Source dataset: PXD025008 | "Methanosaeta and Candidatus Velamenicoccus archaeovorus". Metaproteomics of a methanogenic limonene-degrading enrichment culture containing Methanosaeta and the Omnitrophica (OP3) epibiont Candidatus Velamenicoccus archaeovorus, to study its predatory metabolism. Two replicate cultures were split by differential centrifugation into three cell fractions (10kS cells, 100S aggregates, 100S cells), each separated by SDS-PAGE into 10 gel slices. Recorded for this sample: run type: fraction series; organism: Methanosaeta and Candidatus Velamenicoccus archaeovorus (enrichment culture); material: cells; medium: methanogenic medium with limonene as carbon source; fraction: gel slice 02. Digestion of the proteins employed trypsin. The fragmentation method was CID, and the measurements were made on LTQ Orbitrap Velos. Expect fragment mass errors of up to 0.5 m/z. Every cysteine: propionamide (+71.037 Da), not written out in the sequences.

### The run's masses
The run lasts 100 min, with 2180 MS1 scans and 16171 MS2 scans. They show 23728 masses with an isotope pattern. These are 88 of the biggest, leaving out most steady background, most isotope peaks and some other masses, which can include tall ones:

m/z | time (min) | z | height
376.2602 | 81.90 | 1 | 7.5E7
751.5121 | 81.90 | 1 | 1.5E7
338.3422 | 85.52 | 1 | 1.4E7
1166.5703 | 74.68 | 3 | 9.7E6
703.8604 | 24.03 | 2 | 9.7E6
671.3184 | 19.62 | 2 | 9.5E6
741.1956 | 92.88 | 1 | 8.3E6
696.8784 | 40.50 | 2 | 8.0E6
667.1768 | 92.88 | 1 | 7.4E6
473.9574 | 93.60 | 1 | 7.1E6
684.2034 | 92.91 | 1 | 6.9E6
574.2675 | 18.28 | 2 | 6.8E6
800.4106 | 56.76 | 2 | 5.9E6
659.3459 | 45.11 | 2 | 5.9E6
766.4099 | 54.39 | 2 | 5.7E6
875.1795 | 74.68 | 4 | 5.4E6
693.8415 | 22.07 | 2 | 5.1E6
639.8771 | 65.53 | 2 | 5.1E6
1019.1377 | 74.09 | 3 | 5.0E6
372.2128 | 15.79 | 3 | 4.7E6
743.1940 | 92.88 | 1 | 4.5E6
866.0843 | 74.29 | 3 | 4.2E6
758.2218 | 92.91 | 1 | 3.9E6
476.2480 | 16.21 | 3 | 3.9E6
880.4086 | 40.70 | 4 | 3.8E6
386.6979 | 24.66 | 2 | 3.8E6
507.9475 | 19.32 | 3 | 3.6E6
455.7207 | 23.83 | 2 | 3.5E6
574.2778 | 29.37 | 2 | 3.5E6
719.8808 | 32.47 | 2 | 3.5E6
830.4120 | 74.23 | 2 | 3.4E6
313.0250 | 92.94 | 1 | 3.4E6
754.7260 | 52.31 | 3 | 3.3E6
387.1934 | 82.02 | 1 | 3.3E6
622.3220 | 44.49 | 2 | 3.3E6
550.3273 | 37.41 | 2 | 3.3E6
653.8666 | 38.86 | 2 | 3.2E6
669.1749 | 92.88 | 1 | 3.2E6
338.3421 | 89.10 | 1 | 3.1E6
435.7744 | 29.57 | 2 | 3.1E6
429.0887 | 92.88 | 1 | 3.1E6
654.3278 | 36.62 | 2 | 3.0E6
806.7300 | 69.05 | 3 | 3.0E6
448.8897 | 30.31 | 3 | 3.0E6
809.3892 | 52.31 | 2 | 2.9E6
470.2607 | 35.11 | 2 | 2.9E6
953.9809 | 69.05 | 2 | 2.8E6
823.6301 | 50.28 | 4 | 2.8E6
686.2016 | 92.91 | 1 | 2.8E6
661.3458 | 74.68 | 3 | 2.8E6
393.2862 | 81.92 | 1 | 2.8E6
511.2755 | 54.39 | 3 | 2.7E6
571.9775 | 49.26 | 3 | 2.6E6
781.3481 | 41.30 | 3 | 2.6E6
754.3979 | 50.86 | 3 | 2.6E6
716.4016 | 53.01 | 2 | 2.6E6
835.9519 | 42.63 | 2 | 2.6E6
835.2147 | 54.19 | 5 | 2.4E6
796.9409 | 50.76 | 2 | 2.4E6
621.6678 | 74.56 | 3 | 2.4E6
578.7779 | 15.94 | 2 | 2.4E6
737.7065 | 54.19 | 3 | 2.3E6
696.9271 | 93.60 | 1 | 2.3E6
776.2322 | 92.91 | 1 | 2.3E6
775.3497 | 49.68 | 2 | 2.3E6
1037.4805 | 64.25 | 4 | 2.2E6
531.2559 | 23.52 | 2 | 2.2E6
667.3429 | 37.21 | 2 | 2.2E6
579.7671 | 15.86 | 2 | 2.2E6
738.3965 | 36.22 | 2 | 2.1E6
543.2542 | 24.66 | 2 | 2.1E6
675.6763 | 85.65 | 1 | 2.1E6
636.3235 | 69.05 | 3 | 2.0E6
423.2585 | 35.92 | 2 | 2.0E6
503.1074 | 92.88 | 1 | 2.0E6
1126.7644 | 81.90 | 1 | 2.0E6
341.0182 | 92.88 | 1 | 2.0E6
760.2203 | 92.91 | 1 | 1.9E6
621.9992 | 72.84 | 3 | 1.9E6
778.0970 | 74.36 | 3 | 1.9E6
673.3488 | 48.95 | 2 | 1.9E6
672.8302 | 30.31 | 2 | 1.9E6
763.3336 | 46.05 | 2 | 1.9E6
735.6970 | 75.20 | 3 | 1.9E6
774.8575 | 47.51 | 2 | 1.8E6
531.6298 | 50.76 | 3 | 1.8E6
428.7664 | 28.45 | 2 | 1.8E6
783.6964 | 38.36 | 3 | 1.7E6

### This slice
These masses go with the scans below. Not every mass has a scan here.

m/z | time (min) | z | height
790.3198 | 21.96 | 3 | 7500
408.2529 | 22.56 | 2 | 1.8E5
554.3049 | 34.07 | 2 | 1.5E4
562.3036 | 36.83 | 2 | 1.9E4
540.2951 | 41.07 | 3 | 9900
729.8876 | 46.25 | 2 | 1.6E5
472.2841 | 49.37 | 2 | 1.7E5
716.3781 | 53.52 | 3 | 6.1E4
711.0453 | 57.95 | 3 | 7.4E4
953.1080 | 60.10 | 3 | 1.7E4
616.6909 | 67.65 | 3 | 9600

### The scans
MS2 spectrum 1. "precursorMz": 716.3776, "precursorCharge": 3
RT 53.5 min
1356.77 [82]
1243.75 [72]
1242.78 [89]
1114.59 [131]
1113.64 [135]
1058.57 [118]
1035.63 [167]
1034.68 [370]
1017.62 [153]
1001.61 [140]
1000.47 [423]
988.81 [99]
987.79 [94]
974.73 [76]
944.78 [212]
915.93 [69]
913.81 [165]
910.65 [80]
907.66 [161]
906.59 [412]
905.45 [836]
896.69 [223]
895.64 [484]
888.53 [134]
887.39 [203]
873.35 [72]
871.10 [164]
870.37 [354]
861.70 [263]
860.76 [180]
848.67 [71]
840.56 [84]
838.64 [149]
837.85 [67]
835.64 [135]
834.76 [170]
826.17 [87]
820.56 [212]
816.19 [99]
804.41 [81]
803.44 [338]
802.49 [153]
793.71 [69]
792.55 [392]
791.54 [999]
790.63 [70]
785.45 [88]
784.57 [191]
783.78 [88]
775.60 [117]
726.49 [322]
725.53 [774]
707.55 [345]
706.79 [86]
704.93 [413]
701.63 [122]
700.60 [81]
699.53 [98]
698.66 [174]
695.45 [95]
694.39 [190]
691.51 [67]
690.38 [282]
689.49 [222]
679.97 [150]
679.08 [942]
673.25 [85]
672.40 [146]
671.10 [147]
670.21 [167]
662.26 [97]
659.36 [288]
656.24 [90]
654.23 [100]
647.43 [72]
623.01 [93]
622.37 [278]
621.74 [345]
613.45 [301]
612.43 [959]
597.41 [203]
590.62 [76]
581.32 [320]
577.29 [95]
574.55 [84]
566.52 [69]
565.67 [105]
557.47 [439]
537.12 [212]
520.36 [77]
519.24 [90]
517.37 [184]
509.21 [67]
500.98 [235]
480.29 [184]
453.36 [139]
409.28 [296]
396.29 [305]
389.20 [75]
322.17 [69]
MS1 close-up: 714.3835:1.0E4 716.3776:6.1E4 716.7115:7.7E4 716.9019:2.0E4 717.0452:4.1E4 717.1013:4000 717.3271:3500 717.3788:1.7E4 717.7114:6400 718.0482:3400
Plausible peptides: {"GLM[+15.9949]AKPSGEIIENPITASFR": "firm, 99%"}
Annotation: 322.17 = y2, 409.28 = y3, 480.29 = y4, 581.32 = y5, 694.39 = y6, 791.54 = y7, 396.29 = y7++, 905.45 = y8, 1034.68 = y9, 574.55 = y10++, 816.19 = y15++, 915.93 = y17++, 389.20 = b4, 517.37 = b5, 887.39 = b9, 1000.47 = b10, 500.98 = b10++, 1113.64 = b11, 557.47 = b11++, 621.74 = b12++, 1356.77 = b13, 679.08 = b13++, 834.76 = b16++, 913.81 = b18++, 597.41 = b6-NH3, 870.37 = b17++ or b9-NH3, 792.55 = y7 M+1, 888.53 = b9 M+1, 906.59 = y8 M+1, 1001.61 = b10 M+1, 1035.63 = y9 M+1

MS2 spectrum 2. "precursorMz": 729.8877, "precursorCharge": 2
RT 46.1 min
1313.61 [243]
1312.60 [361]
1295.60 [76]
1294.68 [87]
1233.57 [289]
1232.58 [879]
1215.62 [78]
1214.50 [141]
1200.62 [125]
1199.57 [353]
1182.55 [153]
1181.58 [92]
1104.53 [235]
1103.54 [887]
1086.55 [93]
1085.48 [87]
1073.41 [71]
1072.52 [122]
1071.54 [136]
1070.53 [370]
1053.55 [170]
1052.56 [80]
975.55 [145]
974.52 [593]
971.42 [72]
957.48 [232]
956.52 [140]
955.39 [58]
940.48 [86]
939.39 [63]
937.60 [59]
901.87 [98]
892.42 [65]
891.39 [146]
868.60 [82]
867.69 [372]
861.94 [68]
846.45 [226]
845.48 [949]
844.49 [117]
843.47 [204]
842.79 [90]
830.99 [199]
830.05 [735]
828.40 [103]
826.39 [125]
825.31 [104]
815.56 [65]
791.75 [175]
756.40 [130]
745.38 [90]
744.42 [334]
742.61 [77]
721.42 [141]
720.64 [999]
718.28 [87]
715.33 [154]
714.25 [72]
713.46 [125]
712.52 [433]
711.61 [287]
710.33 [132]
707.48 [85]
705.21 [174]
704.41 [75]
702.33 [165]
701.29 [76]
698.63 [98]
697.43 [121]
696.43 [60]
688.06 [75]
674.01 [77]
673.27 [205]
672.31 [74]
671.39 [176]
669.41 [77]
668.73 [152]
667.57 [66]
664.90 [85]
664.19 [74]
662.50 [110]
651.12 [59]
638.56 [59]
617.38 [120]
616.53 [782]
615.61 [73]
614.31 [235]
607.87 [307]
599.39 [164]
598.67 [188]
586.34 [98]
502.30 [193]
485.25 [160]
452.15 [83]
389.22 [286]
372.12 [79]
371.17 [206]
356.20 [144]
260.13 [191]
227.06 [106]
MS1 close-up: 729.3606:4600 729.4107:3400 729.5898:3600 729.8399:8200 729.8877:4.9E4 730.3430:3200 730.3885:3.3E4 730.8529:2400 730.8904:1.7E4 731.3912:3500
Plausible peptides: {"LLEEETQNLEIK": "firm, 99%"}
Annotation: 260.13 = y2, 389.22 = y3, 502.30 = y4, 744.42 = y6, 845.48 = y7, 974.52 = y8, 1103.54 = y9, 1232.58 = y10, 227.06 = b2, 356.20 = b3, 485.25 = b4, 614.31 = b5, 715.33 = b6, 843.47 = b7, 957.48 = b8, 1070.53 = b9, 1199.57 = b10, 1312.60 = b11, 599.39 = y5-NH3, 828.40 = y7-NH3, 956.52 = y8-H2O, 1086.55 = y9-NH3, 697.43 = b6-H2O, 825.31 = b7-H2O, 826.39 = b7-NH3, 939.39 = b8-H2O, 940.48 = b8-NH3, 1052.56 = b9-H2O, 1053.55 = b9-NH3, 1181.58 = b10-H2O, 1182.55 = b10-NH3, 1294.68 = b11-H2O, 586.34 = a5, 616.53 = y5 or y10++, 720.64 = prec-H2O++, 745.38 = y6 M+1, 844.49 = b7 M+1, 846.45 = y7 M+1, 975.55 = y8 M+1, 1071.54 = b9 M+1, 1104.53 = y9 M+1, 1200.62 = b10 M+1, 1233.57 = y10 M+1, 1313.61 = b11 M+1

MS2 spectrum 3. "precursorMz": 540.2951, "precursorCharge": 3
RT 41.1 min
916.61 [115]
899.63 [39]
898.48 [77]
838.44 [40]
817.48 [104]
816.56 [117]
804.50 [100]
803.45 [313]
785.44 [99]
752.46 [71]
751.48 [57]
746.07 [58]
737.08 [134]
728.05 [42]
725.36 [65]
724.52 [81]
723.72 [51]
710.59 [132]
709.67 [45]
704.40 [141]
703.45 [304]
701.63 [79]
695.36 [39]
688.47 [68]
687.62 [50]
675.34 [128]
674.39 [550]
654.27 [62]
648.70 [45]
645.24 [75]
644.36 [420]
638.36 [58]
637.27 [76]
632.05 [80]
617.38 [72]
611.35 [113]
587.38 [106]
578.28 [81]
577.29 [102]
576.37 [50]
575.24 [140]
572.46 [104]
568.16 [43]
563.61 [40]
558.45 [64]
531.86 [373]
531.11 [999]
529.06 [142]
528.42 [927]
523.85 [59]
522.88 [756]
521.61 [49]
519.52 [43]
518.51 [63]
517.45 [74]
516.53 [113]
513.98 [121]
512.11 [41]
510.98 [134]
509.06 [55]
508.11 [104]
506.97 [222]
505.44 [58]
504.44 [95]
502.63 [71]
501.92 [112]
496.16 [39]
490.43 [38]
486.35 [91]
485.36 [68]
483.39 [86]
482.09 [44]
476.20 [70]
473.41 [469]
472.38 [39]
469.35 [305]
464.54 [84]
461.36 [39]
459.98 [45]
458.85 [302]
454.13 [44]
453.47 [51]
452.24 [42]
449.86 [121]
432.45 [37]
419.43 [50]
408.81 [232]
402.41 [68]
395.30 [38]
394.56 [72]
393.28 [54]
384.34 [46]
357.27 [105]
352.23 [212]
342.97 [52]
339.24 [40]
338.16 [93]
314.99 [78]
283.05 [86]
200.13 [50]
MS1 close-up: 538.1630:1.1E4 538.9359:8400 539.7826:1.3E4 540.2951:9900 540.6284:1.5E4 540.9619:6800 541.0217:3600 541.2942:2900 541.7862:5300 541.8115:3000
Plausible peptides: {"AKFEVQIESTEPLK": "firm, 99%"}
Annotation: 357.27 = y3, 486.35 = y4, 587.38 = y5, 674.39 = y6, 803.45 = y7, 916.61 = y8, 458.85 = y8++, 522.88 = y9++, 572.46 = y10++, 710.59 = y12++, 200.13 = b2, 476.20 = b4, 575.24 = b5, 703.45 = b6, 352.23 = b6++, 816.56 = b7, 408.81 = b7++, 473.41 = b8++, 632.05 = b11++, 737.08 = b13++, 469.35 = y4-NH3, 785.44 = y7-H2O, 513.98 = y9-H2O++, 464.54 = b8-H2O++, 576.37 = b5 M+1, 675.34 = y6 M+1, 704.40 = b6 M+1, 804.50 = y7 M+1

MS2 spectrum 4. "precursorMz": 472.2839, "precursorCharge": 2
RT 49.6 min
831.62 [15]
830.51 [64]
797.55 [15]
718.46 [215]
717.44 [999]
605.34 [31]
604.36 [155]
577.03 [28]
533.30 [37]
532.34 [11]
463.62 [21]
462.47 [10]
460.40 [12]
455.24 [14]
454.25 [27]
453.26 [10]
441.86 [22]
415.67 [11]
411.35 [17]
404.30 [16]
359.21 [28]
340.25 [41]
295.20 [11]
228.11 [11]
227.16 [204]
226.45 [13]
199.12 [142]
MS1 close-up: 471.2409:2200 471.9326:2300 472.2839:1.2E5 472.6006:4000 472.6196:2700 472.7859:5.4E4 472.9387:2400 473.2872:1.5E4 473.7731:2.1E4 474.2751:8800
Plausible peptides: {"ILLAEAWK": "firm, 99%"}
Annotation: 404.30 = y3, 533.30 = y4, 604.36 = y5, 717.44 = y6, 359.21 = y6++, 830.51 = y7, 227.16 = b2, 340.25 = b3, 411.35 = b4, 797.55 = b7, 199.12 = a2, 605.34 = y5 M+1, 718.46 = y6 M+1, 831.62 = y7 M+1

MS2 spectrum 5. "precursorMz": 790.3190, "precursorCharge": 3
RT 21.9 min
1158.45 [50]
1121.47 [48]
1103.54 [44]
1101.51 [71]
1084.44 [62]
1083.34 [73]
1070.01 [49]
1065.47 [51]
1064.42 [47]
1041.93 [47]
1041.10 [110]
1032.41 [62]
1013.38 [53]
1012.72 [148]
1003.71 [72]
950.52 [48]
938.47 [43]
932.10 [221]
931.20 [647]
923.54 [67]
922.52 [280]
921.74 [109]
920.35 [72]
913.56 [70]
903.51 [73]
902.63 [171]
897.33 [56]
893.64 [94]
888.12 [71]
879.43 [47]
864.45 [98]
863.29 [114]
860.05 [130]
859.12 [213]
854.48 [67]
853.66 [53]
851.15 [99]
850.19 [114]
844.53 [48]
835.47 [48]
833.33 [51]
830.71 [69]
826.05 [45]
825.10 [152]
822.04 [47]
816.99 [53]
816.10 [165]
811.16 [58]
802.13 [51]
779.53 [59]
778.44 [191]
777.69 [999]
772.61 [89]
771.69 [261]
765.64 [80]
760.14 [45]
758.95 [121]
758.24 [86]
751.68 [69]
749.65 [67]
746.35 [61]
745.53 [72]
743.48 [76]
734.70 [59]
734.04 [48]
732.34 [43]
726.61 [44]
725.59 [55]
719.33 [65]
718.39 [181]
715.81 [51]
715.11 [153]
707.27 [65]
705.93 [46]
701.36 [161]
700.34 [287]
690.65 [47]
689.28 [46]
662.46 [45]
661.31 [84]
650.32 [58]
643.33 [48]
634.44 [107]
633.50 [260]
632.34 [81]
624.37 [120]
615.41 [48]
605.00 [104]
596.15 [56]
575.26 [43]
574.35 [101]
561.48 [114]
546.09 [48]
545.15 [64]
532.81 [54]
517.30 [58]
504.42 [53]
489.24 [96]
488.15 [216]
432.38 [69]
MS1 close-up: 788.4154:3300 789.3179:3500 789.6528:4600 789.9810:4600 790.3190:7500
Plausible peptides: unidentified

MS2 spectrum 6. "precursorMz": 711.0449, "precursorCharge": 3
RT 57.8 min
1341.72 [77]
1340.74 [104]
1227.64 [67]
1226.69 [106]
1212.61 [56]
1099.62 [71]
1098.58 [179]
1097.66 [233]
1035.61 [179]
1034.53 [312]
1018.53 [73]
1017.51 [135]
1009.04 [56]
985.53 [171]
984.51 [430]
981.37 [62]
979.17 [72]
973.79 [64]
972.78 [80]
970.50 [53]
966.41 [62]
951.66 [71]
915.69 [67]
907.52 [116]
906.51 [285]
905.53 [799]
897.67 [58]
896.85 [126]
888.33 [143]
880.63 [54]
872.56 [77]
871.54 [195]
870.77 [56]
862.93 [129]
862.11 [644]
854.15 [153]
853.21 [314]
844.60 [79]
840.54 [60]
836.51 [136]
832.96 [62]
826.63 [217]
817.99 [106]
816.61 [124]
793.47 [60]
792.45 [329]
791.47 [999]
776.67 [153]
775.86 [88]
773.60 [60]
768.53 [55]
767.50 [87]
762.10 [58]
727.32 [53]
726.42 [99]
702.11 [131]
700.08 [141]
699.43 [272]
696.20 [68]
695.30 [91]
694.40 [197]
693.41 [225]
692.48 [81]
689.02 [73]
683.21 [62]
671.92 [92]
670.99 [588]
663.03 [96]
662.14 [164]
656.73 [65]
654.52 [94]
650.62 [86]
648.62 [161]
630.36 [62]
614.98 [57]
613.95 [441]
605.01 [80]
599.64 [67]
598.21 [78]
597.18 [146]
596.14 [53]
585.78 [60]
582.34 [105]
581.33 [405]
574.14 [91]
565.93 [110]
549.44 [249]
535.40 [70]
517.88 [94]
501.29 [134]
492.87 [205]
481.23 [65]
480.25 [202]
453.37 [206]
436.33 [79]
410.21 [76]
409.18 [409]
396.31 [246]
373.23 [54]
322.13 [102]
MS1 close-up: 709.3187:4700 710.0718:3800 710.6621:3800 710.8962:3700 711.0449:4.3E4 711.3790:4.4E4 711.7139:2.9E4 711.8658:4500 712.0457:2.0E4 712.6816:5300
Compared with scan 1, this peptide measures about 16.00 Da lighter. Recurring here: scan 1's y4, y5, y6, y7, y7++, y8, y9 and y17++. Shifted by that mass, divided by the ion's charge: scan 1's b4 to 373.23, b5 to 501.29, b9 to 871.54, b10 to 984.51, b10++ to 492.87.
Plausible peptides: {"GLMAKPSGEIIENPITASFR": "firm, 99%"}
Annotation: 322.13 = y2, 409.18 = y3, 480.25 = y4, 581.33 = y5, 694.40 = y6, 791.47 = y7, 396.31 = y7++, 905.53 = y8, 453.37 = y8++, 1034.53 = y9, 517.88 = y9++, 915.69 = y17++, 654.52 = y18+++, 373.23 = b4, 501.29 = b5, 871.54 = b9, 436.33 = b9++, 984.51 = b10, 492.87 = b10++, 1097.66 = b11, 549.44 = b11++, 1226.69 = b12, 613.95 = b12++, 1340.74 = b13, 670.99 = b13++, 775.86 = b15++, 826.63 = b16++, 862.11 = b17++, 979.17 = b19++, 1017.51 = y9-NH3, 853.21 = b17-H2O++, 410.21 = y3 M+1, 481.23 = y4 M+1, 582.34 = y5 M+1, 792.45 = y7 M+1, 872.56 = b9 M+1, 906.51 = y8 M+1, 985.53 = b10 M+1, 1018.53 = y9-NH3 M+1, 1035.61 = y9 M+1, 1098.58 = b11 M+1, 1227.64 = b12 M+1, 1341.72 = b13 M+1

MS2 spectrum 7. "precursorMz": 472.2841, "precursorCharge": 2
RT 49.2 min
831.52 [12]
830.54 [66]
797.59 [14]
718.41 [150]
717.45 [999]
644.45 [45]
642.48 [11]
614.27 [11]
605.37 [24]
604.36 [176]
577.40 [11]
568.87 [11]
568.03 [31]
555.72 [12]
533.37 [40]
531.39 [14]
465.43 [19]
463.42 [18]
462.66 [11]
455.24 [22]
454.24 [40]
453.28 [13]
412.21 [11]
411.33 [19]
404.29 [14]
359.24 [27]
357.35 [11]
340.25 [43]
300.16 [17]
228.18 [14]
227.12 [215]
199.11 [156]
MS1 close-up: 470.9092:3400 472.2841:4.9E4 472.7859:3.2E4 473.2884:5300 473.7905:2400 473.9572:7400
Same precursor as scan 4 and at about the same time. The peaks in common include scan 4's b3, b4, y3, y4, y5, y6, y6++ and y7.
Plausible peptides: {"ILLAEAWK": "firm, 99%"}
Annotation: 404.29 = y3, 533.37 = y4, 604.36 = y5, 717.45 = y6, 359.24 = y6++, 830.54 = y7, 227.12 = b2, 340.25 = b3, 411.33 = b4, 199.11 = a2, 605.37 = y5 M+1, 718.41 = y6 M+1, 831.52 = y7 M+1

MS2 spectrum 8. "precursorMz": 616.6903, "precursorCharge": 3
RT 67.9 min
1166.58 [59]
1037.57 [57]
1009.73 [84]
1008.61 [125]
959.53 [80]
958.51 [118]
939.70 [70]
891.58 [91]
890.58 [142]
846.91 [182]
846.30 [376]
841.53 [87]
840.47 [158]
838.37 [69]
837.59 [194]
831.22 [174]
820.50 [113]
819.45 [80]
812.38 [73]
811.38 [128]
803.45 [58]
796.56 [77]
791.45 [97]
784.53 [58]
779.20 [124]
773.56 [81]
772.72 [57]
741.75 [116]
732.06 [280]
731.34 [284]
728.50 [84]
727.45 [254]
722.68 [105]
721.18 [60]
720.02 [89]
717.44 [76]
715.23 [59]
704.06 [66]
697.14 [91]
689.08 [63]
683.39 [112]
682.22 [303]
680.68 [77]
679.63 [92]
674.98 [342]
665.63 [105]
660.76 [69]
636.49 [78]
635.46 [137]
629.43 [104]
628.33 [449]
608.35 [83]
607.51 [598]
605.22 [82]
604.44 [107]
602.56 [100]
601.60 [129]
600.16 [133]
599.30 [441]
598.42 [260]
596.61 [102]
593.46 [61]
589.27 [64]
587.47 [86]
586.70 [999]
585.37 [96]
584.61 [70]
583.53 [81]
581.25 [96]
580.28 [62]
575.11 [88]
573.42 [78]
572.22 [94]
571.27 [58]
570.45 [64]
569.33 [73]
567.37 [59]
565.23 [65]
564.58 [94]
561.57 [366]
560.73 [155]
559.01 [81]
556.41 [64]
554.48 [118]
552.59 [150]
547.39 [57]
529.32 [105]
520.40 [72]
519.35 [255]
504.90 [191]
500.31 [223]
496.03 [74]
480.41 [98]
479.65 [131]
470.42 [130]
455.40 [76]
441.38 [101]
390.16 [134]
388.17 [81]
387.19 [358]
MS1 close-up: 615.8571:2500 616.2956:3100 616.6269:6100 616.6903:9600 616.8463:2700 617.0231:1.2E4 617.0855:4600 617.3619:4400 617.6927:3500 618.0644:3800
Plausible peptides: {"EKVDINPLVLVQLPDR": "firm, 99%"}
Annotation: 387.19 = y3, 500.31 = y4, 628.33 = y5, 727.45 = y6, 840.47 = y7, 939.70 = y8, 470.42 = y8++, 689.08 = y12++, 585.37 = b5, 455.40 = b8++, 1008.61 = b9, 504.90 = b9++, 561.57 = b10++, 674.98 = b12++, 731.34 = b13++, 837.59 = b15++, 388.17 = y3 M+1, 629.43 = y5 M+1, 728.50 = y6 M+1, 841.53 = y7 M+1, 1009.73 = b9 M+1

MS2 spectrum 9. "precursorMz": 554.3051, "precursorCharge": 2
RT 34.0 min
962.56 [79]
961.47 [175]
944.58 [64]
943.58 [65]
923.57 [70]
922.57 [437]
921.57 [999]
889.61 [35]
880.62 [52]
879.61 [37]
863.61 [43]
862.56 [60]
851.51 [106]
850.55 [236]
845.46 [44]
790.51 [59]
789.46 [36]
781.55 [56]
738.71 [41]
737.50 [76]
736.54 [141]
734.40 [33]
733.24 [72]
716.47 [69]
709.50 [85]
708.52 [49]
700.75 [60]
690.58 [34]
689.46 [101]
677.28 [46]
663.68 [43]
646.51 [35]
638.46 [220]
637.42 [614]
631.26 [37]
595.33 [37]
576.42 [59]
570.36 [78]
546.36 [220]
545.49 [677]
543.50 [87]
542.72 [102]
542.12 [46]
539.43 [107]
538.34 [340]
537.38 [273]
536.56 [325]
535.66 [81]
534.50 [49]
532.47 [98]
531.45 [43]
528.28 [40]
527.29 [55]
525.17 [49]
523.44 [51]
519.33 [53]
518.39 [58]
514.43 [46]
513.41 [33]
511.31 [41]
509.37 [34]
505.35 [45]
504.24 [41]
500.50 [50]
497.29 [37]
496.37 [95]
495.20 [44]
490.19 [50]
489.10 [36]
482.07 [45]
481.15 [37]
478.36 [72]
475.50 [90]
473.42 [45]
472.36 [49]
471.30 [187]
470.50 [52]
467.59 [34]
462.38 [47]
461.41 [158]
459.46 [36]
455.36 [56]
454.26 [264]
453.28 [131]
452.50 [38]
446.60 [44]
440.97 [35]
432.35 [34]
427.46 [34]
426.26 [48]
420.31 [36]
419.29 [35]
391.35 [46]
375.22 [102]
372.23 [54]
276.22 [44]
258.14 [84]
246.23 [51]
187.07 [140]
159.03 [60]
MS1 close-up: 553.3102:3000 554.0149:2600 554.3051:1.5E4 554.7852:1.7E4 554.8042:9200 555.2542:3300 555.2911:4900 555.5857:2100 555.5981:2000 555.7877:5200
Plausible peptides: {"SVANVVYEVK": "firm, 99%"}
Annotation: 246.23 = y2, 375.22 = y3, 538.34 = y4, 637.42 = y5, 736.54 = y6, 850.55 = y7, 921.57 = y8, 461.41 = y8++, 187.07 = b2, 258.14 = b3, 372.23 = b4, 471.30 = b5, 570.36 = b6, 862.56 = b8, 961.47 = b9, 453.28 = b5-H2O, 454.26 = b5-NH3, 716.47 = b7-NH3, 845.46 = b8-NH3, 943.58 = b9-H2O, 545.49 = prec-H2O++, 455.36 = b5-NH3 M+1, 472.36 = b5 M+1, 539.43 = y4 M+1, 638.46 = y5 M+1, 737.50 = y6 M+1, 851.51 = y7 M+1, 863.61 = b8 M+1, 922.57 = y8 M+1, 962.56 = b9 M+1

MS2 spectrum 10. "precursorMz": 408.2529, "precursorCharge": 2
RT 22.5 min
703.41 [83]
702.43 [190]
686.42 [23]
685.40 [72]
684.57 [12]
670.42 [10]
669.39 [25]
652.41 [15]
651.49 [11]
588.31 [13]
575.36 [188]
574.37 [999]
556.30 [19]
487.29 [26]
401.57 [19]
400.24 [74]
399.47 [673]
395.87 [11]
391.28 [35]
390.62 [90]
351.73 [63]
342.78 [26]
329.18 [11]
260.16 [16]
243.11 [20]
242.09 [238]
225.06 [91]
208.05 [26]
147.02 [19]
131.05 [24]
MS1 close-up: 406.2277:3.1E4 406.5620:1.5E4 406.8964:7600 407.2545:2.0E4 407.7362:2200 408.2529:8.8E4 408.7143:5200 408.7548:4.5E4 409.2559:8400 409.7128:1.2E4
Plausible peptides: {"IQSNLLK": "firm, 99%"}
Annotation: 260.16 = y2, 487.29 = y4, 574.37 = y5, 702.43 = y6, 351.73 = y6++, 242.09 = b2, 329.18 = b3, 669.39 = b6, 685.40 = y6-NH3, 342.78 = y6-H2O++, 225.06 = b2-NH3, 399.47 = prec-H2O++, 575.36 = y5 M+1, 670.42 = b6 M+1, 686.42 = y6-NH3 M+1, 703.41 = y6 M+1

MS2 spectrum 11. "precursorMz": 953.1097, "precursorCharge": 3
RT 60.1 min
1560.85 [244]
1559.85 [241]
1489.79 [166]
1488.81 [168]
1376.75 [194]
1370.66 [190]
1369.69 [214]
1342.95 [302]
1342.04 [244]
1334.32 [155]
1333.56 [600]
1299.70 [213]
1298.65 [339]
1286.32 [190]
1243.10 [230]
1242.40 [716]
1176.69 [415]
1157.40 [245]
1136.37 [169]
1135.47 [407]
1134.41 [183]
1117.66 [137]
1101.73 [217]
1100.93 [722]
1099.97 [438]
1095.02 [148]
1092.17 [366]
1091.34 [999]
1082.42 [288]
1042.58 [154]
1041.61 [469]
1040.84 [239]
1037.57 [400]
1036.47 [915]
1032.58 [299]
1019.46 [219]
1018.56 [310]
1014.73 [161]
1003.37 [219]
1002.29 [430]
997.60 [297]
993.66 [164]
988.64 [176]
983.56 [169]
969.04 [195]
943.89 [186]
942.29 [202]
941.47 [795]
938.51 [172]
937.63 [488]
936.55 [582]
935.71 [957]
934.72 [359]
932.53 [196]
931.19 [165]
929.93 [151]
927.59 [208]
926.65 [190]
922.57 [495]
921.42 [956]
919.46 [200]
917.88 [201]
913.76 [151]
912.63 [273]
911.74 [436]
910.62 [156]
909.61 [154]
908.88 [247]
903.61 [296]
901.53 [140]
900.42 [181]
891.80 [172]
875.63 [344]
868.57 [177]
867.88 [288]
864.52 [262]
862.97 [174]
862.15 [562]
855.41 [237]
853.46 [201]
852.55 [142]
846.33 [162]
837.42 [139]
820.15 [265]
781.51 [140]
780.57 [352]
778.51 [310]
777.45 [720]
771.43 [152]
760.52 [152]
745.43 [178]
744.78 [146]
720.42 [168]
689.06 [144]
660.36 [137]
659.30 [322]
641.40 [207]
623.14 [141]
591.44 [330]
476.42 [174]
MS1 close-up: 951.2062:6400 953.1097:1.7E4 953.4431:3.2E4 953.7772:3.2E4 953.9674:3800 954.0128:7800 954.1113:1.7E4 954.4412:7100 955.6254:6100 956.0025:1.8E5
Plausible peptides: {"EGEQTNPVVSGNYIAYVDGSGEDTSIR": "firm, 99%"}
Annotation: 476.42 = y4, 591.44 = y5, 720.42 = y6, 777.45 = y7, 864.52 = y8, 921.42 = y9, 1036.47 = y10, 1135.47 = y11, 1298.65 = y12, 1369.69 = y13, 908.88 = y17++, 1002.29 = y19++, 1099.97 = y21++, 1157.40 = y22++, 659.30 = b6, 855.41 = b8, 1488.81 = b14, 1559.85 = b15, 780.57 = b15++, 862.15 = b16++, 911.74 = b17++, 969.04 = b18++, 997.60 = b19++, 1242.40 = b24++, 1342.04 = b26++, 837.42 = b8-H2O, 771.43 = b15-H2O++, 988.64 = b19-H2O++, 660.36 = b6 M+1, 778.51 = y7 M+1, 922.57 = y9 M+1, 1037.57 = y10 M+1, 1136.37 = y11 M+1, 1299.70 = y12 M+1, 1370.66 = y13 M+1, 1489.79 = b14 M+1, 1560.85 = b15 M+1

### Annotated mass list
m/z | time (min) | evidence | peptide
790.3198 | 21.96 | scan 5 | not assigned
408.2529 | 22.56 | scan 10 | IQSNLLK
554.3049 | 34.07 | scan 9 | SVANVVYEVK
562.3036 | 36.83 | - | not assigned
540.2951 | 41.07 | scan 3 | AKFEVQIESTEPLK
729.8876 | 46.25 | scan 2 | LLEEETQNLEIK
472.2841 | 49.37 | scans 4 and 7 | ILLAEAWK
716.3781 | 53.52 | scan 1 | GLM[+15.9949]AKPSGEIIENPITASFR
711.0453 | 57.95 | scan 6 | GLMAKPSGEIIENPITASFR
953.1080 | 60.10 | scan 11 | EGEQTNPVVSGNYIAYVDGSGEDTSIR
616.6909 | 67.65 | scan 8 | EKVDINPLVLVQLPDR